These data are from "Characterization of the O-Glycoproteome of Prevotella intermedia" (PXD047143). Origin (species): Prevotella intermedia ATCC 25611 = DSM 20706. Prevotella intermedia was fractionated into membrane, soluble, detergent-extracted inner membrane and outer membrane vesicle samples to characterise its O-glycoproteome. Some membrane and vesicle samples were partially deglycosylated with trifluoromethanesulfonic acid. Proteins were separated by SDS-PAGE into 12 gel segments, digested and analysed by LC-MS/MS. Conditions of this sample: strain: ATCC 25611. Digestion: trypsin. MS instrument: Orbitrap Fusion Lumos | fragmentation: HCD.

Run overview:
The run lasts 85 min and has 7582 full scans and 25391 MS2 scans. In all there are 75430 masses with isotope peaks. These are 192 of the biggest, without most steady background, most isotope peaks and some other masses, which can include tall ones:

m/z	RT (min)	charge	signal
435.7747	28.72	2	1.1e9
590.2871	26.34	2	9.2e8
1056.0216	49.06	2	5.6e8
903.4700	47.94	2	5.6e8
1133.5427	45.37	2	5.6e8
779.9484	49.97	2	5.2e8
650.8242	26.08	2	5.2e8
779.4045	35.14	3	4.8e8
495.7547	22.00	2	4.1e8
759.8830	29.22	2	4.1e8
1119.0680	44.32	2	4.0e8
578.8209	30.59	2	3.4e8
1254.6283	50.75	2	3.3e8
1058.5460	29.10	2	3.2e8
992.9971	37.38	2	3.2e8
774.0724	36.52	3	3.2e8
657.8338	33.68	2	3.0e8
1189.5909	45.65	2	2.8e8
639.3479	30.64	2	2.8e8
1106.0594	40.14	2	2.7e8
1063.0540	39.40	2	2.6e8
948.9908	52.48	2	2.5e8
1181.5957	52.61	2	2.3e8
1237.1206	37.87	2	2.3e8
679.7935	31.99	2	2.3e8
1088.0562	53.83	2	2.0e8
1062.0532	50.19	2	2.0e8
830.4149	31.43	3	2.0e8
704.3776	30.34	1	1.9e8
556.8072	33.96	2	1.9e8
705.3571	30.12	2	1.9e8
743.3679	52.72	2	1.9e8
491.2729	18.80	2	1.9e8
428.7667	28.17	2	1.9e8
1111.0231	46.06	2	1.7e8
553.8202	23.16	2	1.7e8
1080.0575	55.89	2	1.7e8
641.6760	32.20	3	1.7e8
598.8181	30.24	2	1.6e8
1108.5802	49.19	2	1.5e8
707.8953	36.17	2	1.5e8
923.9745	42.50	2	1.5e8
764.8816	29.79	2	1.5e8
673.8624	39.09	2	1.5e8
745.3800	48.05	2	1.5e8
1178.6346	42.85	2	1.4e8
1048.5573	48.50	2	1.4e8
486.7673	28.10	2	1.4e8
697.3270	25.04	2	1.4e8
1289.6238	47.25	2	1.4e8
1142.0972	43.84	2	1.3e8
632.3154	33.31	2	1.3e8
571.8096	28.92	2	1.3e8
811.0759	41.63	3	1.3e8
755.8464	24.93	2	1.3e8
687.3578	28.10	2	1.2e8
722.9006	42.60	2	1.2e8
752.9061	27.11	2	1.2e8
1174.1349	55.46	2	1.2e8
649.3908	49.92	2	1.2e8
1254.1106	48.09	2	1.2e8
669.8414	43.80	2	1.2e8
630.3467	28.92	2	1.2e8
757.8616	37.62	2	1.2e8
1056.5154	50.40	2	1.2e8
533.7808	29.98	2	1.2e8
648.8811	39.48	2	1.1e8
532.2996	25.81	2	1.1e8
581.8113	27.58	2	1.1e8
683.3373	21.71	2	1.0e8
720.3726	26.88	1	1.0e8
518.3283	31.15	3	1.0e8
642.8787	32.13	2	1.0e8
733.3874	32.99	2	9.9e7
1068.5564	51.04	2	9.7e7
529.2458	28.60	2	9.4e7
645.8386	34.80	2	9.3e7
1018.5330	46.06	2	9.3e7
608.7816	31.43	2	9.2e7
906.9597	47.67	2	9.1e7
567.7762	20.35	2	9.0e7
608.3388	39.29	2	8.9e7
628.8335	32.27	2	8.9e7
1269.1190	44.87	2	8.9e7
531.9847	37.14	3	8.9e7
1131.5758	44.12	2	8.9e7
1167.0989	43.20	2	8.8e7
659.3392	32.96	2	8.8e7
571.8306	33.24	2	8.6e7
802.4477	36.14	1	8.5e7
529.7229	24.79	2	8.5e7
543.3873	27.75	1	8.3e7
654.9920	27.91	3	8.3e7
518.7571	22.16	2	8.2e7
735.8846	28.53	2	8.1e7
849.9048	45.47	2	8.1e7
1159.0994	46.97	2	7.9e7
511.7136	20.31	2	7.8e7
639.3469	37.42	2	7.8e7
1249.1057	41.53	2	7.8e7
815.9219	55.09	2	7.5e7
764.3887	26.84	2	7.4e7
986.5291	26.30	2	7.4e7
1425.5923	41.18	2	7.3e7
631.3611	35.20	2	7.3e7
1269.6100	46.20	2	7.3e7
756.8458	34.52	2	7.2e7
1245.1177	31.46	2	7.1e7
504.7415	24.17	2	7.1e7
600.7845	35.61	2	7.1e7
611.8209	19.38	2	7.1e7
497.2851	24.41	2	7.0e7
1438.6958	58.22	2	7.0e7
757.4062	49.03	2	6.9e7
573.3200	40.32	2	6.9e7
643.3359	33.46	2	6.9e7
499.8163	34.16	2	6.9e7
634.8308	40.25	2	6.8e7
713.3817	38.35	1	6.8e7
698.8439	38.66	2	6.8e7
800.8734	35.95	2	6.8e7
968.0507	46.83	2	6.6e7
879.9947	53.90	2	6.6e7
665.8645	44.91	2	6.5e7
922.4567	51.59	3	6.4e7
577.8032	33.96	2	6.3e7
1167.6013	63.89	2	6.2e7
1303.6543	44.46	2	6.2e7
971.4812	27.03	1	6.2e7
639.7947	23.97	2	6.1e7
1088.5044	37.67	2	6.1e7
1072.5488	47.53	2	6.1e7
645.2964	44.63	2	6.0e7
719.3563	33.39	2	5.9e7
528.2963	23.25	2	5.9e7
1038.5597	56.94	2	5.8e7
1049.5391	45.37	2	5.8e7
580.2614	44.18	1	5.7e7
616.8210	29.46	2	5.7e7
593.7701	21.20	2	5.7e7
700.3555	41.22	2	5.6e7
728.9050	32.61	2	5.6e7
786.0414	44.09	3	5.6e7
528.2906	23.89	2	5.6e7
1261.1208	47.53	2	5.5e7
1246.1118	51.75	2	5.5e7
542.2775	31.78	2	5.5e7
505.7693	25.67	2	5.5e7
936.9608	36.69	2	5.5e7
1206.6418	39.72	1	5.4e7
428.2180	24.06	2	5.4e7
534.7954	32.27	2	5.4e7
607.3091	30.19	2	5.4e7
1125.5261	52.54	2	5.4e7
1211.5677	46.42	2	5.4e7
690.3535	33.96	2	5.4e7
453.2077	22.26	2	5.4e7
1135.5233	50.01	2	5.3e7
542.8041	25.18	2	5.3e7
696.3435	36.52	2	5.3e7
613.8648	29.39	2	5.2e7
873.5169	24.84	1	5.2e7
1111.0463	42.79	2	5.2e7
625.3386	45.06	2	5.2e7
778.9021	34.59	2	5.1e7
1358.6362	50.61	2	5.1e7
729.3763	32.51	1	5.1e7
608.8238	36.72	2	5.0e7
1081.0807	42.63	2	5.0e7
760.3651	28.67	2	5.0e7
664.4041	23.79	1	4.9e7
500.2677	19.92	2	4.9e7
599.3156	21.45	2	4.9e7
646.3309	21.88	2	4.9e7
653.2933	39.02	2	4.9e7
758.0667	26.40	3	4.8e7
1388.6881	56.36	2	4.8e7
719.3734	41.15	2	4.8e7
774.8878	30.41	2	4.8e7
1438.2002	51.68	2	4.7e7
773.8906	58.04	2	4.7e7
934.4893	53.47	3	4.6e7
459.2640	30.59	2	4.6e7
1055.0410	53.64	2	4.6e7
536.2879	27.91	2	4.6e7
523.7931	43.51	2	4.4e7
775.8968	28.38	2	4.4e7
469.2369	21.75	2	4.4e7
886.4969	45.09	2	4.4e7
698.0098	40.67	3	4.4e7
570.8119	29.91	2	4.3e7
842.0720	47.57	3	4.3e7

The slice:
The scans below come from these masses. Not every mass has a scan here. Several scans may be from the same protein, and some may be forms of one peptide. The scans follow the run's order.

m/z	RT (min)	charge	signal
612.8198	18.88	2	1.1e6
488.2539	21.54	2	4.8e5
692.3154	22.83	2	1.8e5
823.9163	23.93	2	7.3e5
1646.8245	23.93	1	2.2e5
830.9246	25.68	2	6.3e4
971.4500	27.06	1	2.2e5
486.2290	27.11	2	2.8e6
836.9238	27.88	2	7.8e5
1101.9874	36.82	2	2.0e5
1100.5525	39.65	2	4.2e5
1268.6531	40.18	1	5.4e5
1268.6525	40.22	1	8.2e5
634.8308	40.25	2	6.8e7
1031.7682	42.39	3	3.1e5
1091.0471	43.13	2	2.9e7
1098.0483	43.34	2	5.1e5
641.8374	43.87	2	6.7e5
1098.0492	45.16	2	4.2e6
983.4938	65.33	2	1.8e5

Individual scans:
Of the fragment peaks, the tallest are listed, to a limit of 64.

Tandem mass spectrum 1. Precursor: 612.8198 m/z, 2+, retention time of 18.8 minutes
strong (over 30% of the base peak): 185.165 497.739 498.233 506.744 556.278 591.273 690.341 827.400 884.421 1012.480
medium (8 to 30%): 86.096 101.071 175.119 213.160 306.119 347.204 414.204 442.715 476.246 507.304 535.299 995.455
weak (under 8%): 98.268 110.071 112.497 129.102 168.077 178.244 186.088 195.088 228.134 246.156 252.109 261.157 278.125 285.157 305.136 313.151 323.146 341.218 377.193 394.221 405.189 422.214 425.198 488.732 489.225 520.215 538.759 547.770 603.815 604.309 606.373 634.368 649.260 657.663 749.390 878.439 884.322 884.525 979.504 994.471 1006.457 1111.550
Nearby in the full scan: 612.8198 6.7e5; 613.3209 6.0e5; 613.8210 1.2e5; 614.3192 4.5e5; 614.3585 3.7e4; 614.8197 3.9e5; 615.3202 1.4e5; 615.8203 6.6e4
Candidates:
1. IVQGHVDETAR (prob. 99%)
Interpreted peaks:
175.119 → y1
246.156 → y2
347.204 → y3
476.246 → y4
591.273 → y5
690.341 → y6
827.400 → y7
414.204 → y7(2+)
884.421 → y8
442.715 → y8(2+)
1012.480 → y9
506.744 → y9(2+)
1111.550 → y10
556.278 → y10(2+)
213.160 → b2
341.218 → b3
535.299 → b5
634.368 → b6
749.390 → b7
878.439 → b8
994.471 → y9-H2O
995.455 → y9-NH3
497.739 → y9-H2O(2+)
498.233 → y9-NH3(2+)
547.770 → y10-NH3(2+)
185.165 → a2
507.304 → a5
606.373 → a6
603.815 → parent-H2O(2+)
604.309 → parent-NH3(2+)
186.088 → int QG
195.088 → int GH
228.134 → int VQ
285.157 → int VQG
323.146 → int QGH
422.214 → int VQGH
86.096 → imm L/I
101.071 → imm Q
110.071 → imm H

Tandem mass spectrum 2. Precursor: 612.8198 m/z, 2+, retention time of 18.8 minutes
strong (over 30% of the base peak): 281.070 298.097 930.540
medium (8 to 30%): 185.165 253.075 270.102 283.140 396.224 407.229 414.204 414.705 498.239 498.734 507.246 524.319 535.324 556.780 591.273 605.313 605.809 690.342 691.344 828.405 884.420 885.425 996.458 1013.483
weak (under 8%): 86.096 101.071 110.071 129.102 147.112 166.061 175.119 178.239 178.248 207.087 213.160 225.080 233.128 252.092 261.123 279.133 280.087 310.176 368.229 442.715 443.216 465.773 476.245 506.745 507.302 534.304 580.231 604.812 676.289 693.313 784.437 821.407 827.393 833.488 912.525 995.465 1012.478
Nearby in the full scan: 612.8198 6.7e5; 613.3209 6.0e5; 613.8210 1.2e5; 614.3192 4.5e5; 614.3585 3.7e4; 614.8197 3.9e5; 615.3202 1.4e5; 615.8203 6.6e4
Same precursor as scan 1 and at about the same time. Recurring here: that scan's y5, y6, y7, y7(2+), y8, y8(2+), y9 and y9(2+).
Candidates:
1. IVQGHVDETAR (prob. 95%)
Interpreted peaks:
175.119 → y1
476.245 → y4
591.273 → y5
690.342 → y6
827.393 → y7
414.204 → y7(2+)
884.420 → y8
442.715 → y8(2+)
1012.478 → y9
506.745 → y9(2+)
213.160 → b2
185.165 → a2
86.096 → imm L/I
101.071 → imm Q
110.071 → imm H
414.705 → y7(2+) iso1

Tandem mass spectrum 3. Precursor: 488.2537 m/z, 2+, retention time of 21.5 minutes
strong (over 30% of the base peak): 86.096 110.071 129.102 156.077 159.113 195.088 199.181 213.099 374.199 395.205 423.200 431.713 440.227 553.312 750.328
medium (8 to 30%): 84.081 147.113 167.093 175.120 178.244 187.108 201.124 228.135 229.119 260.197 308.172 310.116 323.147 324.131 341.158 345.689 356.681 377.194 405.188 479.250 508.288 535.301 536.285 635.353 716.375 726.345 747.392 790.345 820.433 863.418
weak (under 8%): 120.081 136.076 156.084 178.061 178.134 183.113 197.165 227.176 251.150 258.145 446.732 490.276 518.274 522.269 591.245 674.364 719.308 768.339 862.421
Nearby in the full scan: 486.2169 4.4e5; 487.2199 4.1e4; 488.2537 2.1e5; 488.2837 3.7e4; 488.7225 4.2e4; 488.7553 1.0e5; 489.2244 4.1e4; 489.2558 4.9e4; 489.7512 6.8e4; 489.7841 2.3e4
Candidates:
1. LDGHIVQGH (prob. 99%)
Interpreted peaks:
156.077 → y1
213.099 → y2
341.158 → y3
440.227 → y4
553.312 → y5
345.689 → y6(2+)
747.392 → y7
374.199 → y7(2+)
862.421 → y8
431.713 → y8(2+)
229.119 → b2
423.200 → b4
536.285 → b5
635.353 → b6
820.433 → b8
195.088 → y2-H2O
323.147 → y3-H2O
324.131 → y3-NH3
405.188 → b4-H2O
518.274 → b5-H2O
201.124 → a2
258.145 → a3
395.205 → a4
508.288 → a5
479.250 → parent-H2O(2+)
228.135 → int VQ
251.150 → int HI
308.172 → int GHI
310.116 → int DGH
86.096 → imm L/I
110.071 → imm H

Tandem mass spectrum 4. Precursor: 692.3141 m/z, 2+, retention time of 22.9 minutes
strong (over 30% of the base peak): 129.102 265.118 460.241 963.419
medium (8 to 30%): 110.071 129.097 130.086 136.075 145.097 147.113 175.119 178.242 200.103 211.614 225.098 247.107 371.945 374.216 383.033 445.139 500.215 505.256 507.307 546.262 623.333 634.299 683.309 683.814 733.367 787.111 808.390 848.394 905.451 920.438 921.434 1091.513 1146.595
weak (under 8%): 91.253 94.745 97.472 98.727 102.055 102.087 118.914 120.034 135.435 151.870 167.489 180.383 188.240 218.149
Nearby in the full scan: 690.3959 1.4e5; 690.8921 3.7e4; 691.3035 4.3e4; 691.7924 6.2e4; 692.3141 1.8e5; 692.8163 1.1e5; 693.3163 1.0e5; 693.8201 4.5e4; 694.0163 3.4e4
Candidates:
1. EYKDDVEMAQR (prob. 99%)
Interpreted peaks:
175.119 → y1
374.216 → y3
505.256 → y4
634.299 → y5
733.367 → y6
848.394 → y7
963.419 → y8
1091.513 → y9
546.262 → y9(2+)
102.055 → a1
265.118 → a2
683.309 → parent-H2O(2+)
200.103 → int AQ
136.075 → imm Y
683.814 → parent-H2O(2+) iso1

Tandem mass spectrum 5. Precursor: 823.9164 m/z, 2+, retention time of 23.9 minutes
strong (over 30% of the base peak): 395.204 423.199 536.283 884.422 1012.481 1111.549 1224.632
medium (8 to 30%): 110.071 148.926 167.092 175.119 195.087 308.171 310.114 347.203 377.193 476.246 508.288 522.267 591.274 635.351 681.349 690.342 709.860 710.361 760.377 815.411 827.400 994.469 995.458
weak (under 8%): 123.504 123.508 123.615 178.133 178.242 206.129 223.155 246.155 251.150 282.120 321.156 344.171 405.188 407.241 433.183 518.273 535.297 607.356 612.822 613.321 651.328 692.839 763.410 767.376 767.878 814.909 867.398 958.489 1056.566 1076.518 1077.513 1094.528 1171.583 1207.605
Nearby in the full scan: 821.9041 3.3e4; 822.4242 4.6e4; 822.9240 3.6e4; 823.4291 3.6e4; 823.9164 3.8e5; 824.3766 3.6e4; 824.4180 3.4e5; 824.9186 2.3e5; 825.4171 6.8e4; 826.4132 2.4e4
Compared with scan 1, the neutral mass is about 422.19 Da heavier. Recurring here: that scan's y3, y4, y5, y6, y7, y8, y9 and y10. Shifted by that mass, divided by the ion's charge: that scan's b2 to 635.351 (b6 here), b3 to 763.410 (b7 here), b6 to 1056.566 (b10 here), b7 to 1171.583 (b11 here), y10(2+) to 767.376 (y14(2+) here).
Candidates:
1. LDGHIVQGHVDETAR (prob. 99%)
Interpreted peaks:
175.119 → y1
246.155 → y2
347.203 → y3
476.246 → y4
591.274 → y5
690.342 → y6
827.400 → y7
884.422 → y8
1012.481 → y9
1111.549 → y10
1224.632 → y11
612.822 → y11(2+)
681.349 → y12(2+)
709.860 → y13(2+)
767.376 → y14(2+)
423.199 → b4
536.283 → b5
635.351 → b6
763.410 → b7
1056.566 → b10
1171.583 → b11
867.398 → y8-NH3
994.469 → y9-H2O
995.458 → y9-NH3
1094.528 → y10-NH3
1207.605 → y11-NH3
405.188 → b4-H2O
518.273 → b5-H2O
395.204 → a4
508.288 → a5
607.356 → a6
814.909 → parent-H2O(2+)
167.092 → int GH-CO
195.087 → int GH
223.155 → int HI-CO
251.150 → int HI
308.171 → int GHI
310.114 → int DGH
407.241 → int GHIV
110.071 → imm H
613.321 → y11(2+) iso1
710.361 → y13(2+) iso1
767.878 → y14(2+) iso1

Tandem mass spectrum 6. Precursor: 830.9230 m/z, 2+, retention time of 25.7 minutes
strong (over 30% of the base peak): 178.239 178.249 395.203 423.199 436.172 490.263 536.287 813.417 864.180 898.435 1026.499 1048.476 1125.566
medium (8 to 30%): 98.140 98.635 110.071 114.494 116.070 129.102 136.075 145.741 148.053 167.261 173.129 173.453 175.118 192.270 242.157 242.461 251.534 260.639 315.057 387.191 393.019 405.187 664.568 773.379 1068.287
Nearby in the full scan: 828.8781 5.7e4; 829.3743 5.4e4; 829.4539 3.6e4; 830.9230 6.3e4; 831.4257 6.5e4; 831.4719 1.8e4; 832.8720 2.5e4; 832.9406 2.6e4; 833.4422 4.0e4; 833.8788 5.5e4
Candidates:
1. LDGHIVQGHVDE(+14.02)TAR (prob. 40%)
2. none of these (prob. 60%)
Interpreted peaks:
175.118 → y1
490.263 → y4
898.435 → y8
1026.499 → y9
1125.566 → y10
423.199 → b4
536.287 → b5
405.187 → b4-H2O
395.203 → a4
110.071 → imm H

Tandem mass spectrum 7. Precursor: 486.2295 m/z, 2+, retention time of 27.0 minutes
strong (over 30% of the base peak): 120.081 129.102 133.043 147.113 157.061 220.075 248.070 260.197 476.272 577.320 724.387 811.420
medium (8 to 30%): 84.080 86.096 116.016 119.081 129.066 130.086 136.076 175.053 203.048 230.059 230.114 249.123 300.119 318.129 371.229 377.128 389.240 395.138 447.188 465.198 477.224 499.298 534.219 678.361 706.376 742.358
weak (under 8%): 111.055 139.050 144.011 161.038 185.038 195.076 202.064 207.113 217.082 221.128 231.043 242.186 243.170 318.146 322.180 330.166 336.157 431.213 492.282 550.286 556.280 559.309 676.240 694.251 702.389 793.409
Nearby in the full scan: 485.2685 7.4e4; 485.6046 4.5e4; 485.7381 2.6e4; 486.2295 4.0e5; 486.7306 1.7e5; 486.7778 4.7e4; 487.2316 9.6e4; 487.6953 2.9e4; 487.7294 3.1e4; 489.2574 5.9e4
Candidates:
1. C(+57.02)SFTSELK (prob. 99%)
Interpreted peaks:
147.113 → y1
260.197 → y2
389.240 → y3
476.272 → y4
577.320 → y5
724.387 → y6
811.420 → y7
248.070 → b2
395.138 → b3
129.102 → y1-H2O
130.086 → y1-NH3
242.186 → y2-H2O
243.170 → y2-NH3
371.229 → y3-H2O
559.309 → y5-H2O
706.376 → y6-H2O
793.409 → y7-H2O
230.059 → b2-H2O
377.128 → b3-H2O
694.251 → b6-H2O
133.043 → a1
220.075 → a2
477.224 → parent-H2O(2+)
217.082 → int SE
221.128 → int FT-CO
249.123 → int FT
300.119 → int TSE-H2O
318.129 → int TSE
318.146 → int SFT-H2O
330.166 → int SEL
336.157 → int SFT
431.213 → int TSEL
465.198 → int FTSE
84.080 → imm K-NH3
86.096 → imm L/I
120.081 → imm F

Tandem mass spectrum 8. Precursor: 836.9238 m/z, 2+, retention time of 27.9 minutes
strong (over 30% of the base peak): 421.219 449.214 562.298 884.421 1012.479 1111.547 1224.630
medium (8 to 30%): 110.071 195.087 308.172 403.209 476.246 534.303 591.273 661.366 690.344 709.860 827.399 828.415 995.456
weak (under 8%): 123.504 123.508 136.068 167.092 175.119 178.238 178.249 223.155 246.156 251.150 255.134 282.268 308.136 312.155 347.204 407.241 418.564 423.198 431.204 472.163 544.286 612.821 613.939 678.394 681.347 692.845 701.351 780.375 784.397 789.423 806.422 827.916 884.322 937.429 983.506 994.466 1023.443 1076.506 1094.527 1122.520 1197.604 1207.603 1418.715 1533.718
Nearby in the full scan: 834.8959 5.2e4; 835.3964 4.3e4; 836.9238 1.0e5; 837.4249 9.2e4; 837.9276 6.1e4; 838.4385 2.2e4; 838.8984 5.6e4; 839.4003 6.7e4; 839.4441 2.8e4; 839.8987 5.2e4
Against scan 5, this peptide measures about 26.01 Da heavier. Shared peaks include scan 5's y7, y8, y9, y10, y11, y11(2+), y12(2+) and y13(2+). Moved by the same mass: that scan's b4 to 449.214, b5 to 562.298, b6 to 661.366, b7 to 789.423, b11 to 1197.604.
Candidates:
1. (+26.02)-LDGHIVQGHVDETAR (prob. 85%)
2. none of these (prob. 15%)
Interpreted peaks:
175.119 → y1
246.156 → y2
347.204 → y3
476.246 → y4
591.273 → y5
690.344 → y6
827.399 → y7
884.421 → y8
1012.479 → y9
1111.547 → y10
1224.630 → y11
612.821 → y11(2+)
681.347 → y12(2+)
1418.715 → y13
709.860 → y13(2+)
255.134 → b2
312.155 → b3
449.214 → b4
562.298 → b5
661.366 → b6
789.423 → b7
983.506 → b9
1197.604 → b11
994.466 → y9-H2O
995.456 → y9-NH3
1094.527 → y10-NH3
1207.603 → y11-NH3
701.351 → y13-NH3(2+)
431.204 → b4-H2O
544.286 → b5-H2O
421.219 → a4
534.303 → a5
827.916 → parent-H2O(2+)
828.415 → parent-NH3(2+)
167.092 → int GH-CO
195.087 → int GH
223.155 → int HI-CO
251.150 → int HI
308.172 → int GHI
407.241 → int GHIV
423.198 → int DGHI
110.071 → imm H

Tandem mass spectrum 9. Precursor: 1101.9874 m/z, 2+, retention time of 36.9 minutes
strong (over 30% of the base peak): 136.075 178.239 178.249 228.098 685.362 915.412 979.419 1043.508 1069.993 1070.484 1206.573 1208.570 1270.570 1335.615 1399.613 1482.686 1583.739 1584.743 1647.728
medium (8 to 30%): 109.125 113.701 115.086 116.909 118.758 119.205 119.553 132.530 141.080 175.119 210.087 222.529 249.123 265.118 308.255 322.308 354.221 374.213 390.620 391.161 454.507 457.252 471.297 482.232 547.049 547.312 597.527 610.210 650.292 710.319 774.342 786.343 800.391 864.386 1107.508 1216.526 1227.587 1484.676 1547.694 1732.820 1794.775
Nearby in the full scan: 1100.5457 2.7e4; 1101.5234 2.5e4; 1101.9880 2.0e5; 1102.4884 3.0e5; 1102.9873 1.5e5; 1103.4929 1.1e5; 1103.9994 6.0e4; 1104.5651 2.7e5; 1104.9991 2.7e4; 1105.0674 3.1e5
Candidates:
1. GSTYFTFEYKDDVEM(+15.99)AQR (prob. 99%)
Interpreted peaks:
175.119 → y1
374.213 → y3
650.292 → y5
864.386 → y7
979.419 → y8
1107.508 → y9
1270.570 → y10
1399.613 → y11
1647.728 → y13
457.252 → y4-CH4SO
685.362 → y6-CH4SO
800.391 → y7-CH4SO
915.412 → y8-CH4SO
1043.508 → y9-CH4SO
1206.573 → y10-CH4SO
1335.615 → y11-CH4SO
1482.686 → y12-CH4SO
1583.739 → y13-CH4SO
228.098 → b3-H2O
391.161 → b4-H2O
786.343 → b7-H2O
136.075 → imm Y
1584.743 → y13-CH4SO iso1

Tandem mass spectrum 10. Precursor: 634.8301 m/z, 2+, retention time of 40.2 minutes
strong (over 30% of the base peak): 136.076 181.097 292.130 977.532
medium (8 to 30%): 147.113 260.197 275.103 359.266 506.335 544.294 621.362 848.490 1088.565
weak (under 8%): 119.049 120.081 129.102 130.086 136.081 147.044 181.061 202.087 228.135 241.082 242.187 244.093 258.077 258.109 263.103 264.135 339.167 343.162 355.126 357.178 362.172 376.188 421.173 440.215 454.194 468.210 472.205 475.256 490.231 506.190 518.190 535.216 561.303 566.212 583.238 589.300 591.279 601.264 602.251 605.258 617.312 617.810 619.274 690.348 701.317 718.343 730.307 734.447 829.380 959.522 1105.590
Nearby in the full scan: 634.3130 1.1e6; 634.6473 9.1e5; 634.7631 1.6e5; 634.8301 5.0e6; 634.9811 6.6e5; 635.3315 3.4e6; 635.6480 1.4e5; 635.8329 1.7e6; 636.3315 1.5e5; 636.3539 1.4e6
Candidates:
1. YQENIDFVLK (prob. 99%)
Interpreted peaks:
147.113 → y1
260.197 → y2
359.266 → y3
506.335 → y4
621.362 → y5
734.447 → y6
848.490 → y7
977.532 → y8
1105.590 → y9
292.130 → b2
421.173 → b3
535.216 → b4
129.102 → y1-H2O
130.086 → y1-NH3
242.187 → y2-H2O
959.522 → y8-H2O
1088.565 → y9-NH3
544.294 → y9-H2O(2+)
275.103 → b2-NH3
518.190 → b4-NH3
264.135 → a2
228.135 → int NI
244.093 → int EN
258.109 → int QE
263.103 → int DF
339.167 → int ENI-H2O
343.162 → int NID
357.178 → int ENI
362.172 → int DFV
376.188 → int IDF
472.205 → int ENID
475.256 → int IDFV
490.231 → int NIDF
120.081 → imm F
136.076 → imm Y

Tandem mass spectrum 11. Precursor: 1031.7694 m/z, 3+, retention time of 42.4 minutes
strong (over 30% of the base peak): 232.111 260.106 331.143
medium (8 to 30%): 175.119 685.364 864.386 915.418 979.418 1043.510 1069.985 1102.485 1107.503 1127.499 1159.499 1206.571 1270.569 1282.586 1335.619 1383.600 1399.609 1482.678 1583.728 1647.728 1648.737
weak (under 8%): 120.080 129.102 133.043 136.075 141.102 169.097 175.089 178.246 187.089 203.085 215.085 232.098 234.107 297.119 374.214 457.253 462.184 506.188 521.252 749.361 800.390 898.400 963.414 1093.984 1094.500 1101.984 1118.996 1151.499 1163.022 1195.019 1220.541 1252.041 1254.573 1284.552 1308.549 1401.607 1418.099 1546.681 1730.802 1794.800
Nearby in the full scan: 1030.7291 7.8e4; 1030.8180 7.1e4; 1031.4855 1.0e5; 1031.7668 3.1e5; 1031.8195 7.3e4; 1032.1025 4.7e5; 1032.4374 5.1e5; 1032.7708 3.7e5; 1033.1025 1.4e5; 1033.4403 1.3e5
Against scan 9, this peptide measures about 890.33 Da heavier. Shared peaks include that scan's y1, y3, y7, y8, y9, y10, y11 and y13.
Candidates:
1. C(+57.02)VAMENAN(+0.98)GSTYFTFEYKDDVEM(+15.99)AQR (prob. 90%)
Interpreted peaks:
175.119 → y1
374.214 → y3
521.252 → y4
749.361 → y6
864.386 → y7
979.418 → y8
1107.503 → y9
1270.569 → y10
1399.609 → y11
1546.681 → y12
1647.728 → y13
1794.800 → y14
1101.984 → y18(2+)
1159.499 → y19(2+)
1195.019 → y20(2+)
1252.041 → y21(2+)
260.106 → b2
331.143 → b3
462.184 → b4
457.253 → y4-CH4SO
685.364 → y6-CH4SO
800.390 → y7-CH4SO
915.418 → y8-CH4SO
1043.510 → y9-CH4SO
1206.571 → y10-CH4SO
1335.619 → y11-CH4SO
1482.678 → y12-CH4SO
1583.728 → y13-CH4SO
1730.802 → y14-CH4SO
1069.985 → y18-CH4SO(2+)
1127.499 → y19-CH4SO(2+)
1163.022 → y20-CH4SO(2+)
133.043 → a1
232.111 → a2
175.089 → int AM-CO
203.085 → int AM
120.080 → imm F
136.075 → imm Y
1648.737 → y13 iso1

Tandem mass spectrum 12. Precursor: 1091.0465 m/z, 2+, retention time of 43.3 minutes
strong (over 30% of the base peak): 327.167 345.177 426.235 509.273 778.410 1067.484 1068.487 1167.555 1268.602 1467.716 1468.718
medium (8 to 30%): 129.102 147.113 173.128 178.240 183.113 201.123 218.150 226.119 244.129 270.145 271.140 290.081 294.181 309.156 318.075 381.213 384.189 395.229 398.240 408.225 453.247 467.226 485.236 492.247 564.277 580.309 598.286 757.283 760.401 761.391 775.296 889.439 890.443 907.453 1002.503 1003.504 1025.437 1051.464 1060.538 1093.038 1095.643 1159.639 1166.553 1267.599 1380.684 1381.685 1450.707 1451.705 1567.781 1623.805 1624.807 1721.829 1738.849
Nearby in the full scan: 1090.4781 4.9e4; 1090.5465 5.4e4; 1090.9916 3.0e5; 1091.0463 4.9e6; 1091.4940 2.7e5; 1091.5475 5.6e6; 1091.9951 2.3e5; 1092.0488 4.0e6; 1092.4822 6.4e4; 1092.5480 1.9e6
Candidates:
1. GSVTVNGVSLTVC(+57.02)EPTANTFK (prob. 99%)
Interpreted peaks:
147.113 → y1
294.181 → y2
395.229 → y3
509.273 → y4
580.309 → y5
778.410 → y7
907.453 → y8
1067.484 → y9
1166.553 → y10
1267.599 → y11
1380.684 → y12
1467.716 → y13
1623.805 → y15
244.129 → b3
345.177 → b4
129.102 → y1-H2O
492.247 → y4-NH3
760.401 → y7-H2O
889.439 → y8-H2O
226.119 → b3-H2O
327.167 → b4-H2O
426.235 → b5-H2O
598.286 → b7-NH3
173.128 → int VT-CO
183.113 → int VT-H2O
201.123 → int VT
270.145 → int PTA
271.140 → int VNG
290.081 → int C(+57.02)E
384.189 → int PTAN
485.236 → int PTANT
1068.487 → y9 iso1

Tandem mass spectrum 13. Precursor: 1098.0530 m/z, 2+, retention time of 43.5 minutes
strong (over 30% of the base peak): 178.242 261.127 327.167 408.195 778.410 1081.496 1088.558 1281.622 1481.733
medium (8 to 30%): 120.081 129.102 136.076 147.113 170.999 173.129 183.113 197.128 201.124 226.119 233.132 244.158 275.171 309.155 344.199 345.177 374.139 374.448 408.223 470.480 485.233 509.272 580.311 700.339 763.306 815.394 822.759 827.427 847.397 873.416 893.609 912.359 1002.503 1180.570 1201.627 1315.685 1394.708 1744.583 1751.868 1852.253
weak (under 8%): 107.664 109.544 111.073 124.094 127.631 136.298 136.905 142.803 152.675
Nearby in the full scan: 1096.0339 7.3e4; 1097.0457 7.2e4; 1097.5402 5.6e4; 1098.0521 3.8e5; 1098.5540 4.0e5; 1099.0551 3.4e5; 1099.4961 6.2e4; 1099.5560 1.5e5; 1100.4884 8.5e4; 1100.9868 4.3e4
Compared with scan 12, the neutral mass is about 14.01 Da heavier. Shared peaks include scan 12's b4, y1, y4, y5 and y7. Shifted by that mass: scan 12's y9 to 1081.496, y10 to 1180.570, y11 to 1281.622, y12 to 1394.708, y13 to 1481.733.
Candidates:
1. GSVTVNGVSLTVC(+57.02)E(+14.02)PTANTFK (prob. 90%)
Interpreted peaks:
147.113 → y1
509.272 → y4
580.311 → y5
778.410 → y7
1081.496 → y9
1180.570 → y10
1281.622 → y11
1394.708 → y12
1481.733 → y13
1751.868 → y16
345.177 → b4
129.102 → y1-H2O
226.119 → b3-H2O
327.167 → b4-H2O
485.233 → int PTANT
120.081 → imm F

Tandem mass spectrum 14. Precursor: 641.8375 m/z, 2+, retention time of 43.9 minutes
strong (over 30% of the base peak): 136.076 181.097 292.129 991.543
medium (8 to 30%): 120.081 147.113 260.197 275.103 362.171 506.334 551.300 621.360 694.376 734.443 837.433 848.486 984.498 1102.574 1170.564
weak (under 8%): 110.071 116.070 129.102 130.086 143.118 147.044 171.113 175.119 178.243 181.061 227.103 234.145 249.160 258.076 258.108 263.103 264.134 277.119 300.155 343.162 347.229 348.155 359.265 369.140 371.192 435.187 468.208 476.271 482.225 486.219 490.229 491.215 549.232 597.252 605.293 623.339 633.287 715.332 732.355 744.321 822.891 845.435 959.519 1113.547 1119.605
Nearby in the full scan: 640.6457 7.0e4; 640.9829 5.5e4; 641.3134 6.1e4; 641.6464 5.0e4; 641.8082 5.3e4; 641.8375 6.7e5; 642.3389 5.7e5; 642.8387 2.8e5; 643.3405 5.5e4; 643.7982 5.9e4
Relative to scan 10, the neutral mass is about 14.01 Da heavier. Shared peaks include scan 10's b2, y1, y2, y3, y4, y5, y6 and y7. Shifted by that mass: that scan's b3 to 435.187, b4 to 549.232, y8 to 991.543, y9 to 1119.605.
Candidates:
1. YQE(+14.02)NIDFVLK (prob. 90%)
Interpreted peaks:
147.113 → y1
260.197 → y2
359.265 → y3
506.334 → y4
621.360 → y5
734.443 → y6
848.486 → y7
991.543 → y8
1119.605 → y9
292.129 → b2
435.187 → b3
549.232 → b4
129.102 → y1-H2O
130.086 → y1-NH3
1102.574 → y9-NH3
551.300 → y9-H2O(2+)
275.103 → b2-NH3
264.134 → a2
258.108 → int E(+14.02)N
263.103 → int DF
343.162 → int NID
362.171 → int DFV
371.192 → int E(+14.02)NI
486.219 → int E(+14.02)NID
490.229 → int NIDF
120.081 → imm F
136.076 → imm Y

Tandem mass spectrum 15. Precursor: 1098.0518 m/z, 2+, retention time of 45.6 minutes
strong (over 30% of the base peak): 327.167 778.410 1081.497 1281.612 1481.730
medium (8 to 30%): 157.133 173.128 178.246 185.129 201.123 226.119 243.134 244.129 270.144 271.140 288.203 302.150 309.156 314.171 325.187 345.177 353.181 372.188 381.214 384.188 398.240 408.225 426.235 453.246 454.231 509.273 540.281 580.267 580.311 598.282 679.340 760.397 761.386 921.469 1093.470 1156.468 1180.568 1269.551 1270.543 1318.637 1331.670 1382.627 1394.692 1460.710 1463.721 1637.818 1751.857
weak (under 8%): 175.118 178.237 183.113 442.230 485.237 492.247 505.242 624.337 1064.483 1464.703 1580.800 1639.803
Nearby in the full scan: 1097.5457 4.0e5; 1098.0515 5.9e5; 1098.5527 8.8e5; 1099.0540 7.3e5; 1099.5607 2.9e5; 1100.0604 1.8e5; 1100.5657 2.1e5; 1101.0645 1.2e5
The same precursor as scan 13, but 2 min later. Shared peaks include scan 13's y5, y7, y9, y10, y11, y12, y13 and y16.
Candidates:
1. GSVTVNGVSLTVC(+57.02)E(+14.02)PTANTFK (prob. 90%)
Interpreted peaks:
509.273 → y4
580.311 → y5
778.410 → y7
921.469 → y8
1081.497 → y9
1180.568 → y10
1281.612 → y11
1394.692 → y12
1481.730 → y13
1580.800 → y14
1637.818 → y15
1751.857 → y16
244.129 → b3
345.177 → b4
492.247 → y4-NH3
760.397 → y7-H2O
761.386 → y7-NH3
1463.721 → y13-H2O
1464.703 → y13-NH3
226.119 → b3-H2O
327.167 → b4-H2O
426.235 → b5-H2O
540.281 → b6-H2O
598.282 → b7-NH3
173.128 → int VT-CO
183.113 → int VT-H2O
201.123 → int VT
270.144 → int PTA
271.140 → int VNG
372.188 → int TVNG
384.188 → int PTAN
485.237 → int PTANT

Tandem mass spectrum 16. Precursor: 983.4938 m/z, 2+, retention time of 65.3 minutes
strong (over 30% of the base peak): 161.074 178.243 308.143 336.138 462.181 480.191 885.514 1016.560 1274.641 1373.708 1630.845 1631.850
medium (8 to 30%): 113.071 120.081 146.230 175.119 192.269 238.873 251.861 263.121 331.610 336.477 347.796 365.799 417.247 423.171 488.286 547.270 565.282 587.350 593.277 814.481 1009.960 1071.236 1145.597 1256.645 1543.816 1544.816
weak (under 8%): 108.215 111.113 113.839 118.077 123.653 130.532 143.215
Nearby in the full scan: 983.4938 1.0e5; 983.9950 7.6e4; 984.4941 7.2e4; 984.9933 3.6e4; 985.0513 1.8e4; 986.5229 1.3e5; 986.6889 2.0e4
Candidates:
1. (+57.02)-MFSGIVEEMAQVVAIER (prob. 65%)
2. M(+57.02)FSGIVEEMAQVVAIER (prob. 10%)
3. none of these (prob. 25%)
Positional isomers that this scan does not fully resolve.
Interpreted peaks (top candidate):
175.119 → y1
417.247 → y3
488.286 → y4
587.350 → y5
814.481 → y7
885.514 → y8
1016.560 → y9
1145.597 → y10
1274.641 → y11
1373.708 → y12
1543.816 → y14
1630.845 → y15
336.138 → b2
423.171 → b3
480.191 → b4
593.277 → b5
1256.645 → y11-H2O
462.181 → b4-H2O
161.074 → a1
308.143 → a2
565.282 → a5
120.081 → imm F
1544.816 → y14 iso1
1631.850 → y15 iso1

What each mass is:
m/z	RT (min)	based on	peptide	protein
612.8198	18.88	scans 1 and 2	IVQGHVDETAR	Riboflavin synthase (A0A2M8TTI9)
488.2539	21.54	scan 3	LDGHIVQGH	Riboflavin synthase (A0A2M8TTI9)
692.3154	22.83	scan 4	EYKDDVEMAQR	Riboflavin synthase (A0A2M8TTI9)
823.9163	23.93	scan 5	LDGHIVQGHVDETAR	Riboflavin synthase (A0A2M8TTI9)
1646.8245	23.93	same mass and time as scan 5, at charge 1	LDGHIVQGHVDETAR	Riboflavin synthase (A0A2M8TTI9)
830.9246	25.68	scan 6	LDGHIVQGHVDE(+14.02)TAR (only a guess)	Riboflavin synthase (A0A2M8TTI9), if the peptide is right
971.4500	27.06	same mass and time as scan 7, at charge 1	C(+57.02)SFTSELK	Riboflavin synthase (A0A2M8TTI9)
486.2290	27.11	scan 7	C(+57.02)SFTSELK	Riboflavin synthase (A0A2M8TTI9)
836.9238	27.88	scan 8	(+26.02)-LDGHIVQGHVDETAR	Riboflavin synthase (A0A2M8TTI9)
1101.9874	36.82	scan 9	GSTYFTFEYKDDVEM(+15.99)AQR	Riboflavin synthase (A0A2M8TTI9)
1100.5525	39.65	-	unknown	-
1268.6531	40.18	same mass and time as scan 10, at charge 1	YQENIDFVLK	Riboflavin synthase (A0A2M8TTI9)
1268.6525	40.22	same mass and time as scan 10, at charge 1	YQENIDFVLK	Riboflavin synthase (A0A2M8TTI9)
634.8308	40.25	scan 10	YQENIDFVLK	Riboflavin synthase (A0A2M8TTI9)
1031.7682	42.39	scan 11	C(+57.02)VAMENAN(+0.98)GSTYFTFEYKDDVEM(+15.99)AQR	Riboflavin synthase (A0A2M8TTI9)
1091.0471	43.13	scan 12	GSVTVNGVSLTVC(+57.02)EPTANTFK	Riboflavin synthase (A0A2M8TTI9)
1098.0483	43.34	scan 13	GSVTVNGVSLTVC(+57.02)E(+14.02)PTANTFK	Riboflavin synthase (A0A2M8TTI9)
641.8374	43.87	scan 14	YQE(+14.02)NIDFVLK	Riboflavin synthase (A0A2M8TTI9)
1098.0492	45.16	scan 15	GSVTVNGVSLTVC(+57.02)E(+14.02)PTANTFK	Riboflavin synthase (A0A2M8TTI9)
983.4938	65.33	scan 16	(+57.02)-MFSGIVEEMAQVVAIER (uncertain)	Riboflavin synthase (A0A2M8TTI9), if the peptide is right

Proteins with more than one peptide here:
- Scans 1, 2, 3, 4, 5, 7, 8, 9, 10, 11, 12, 13, 14 and 15: 9 peptides of Riboflavin synthase (CTM58_03595, A0A2M8TTI9). These scans cover residues 18-35, 92-132 and 140-160 of its 201 residues. Scans 6 and 16 may belong here too.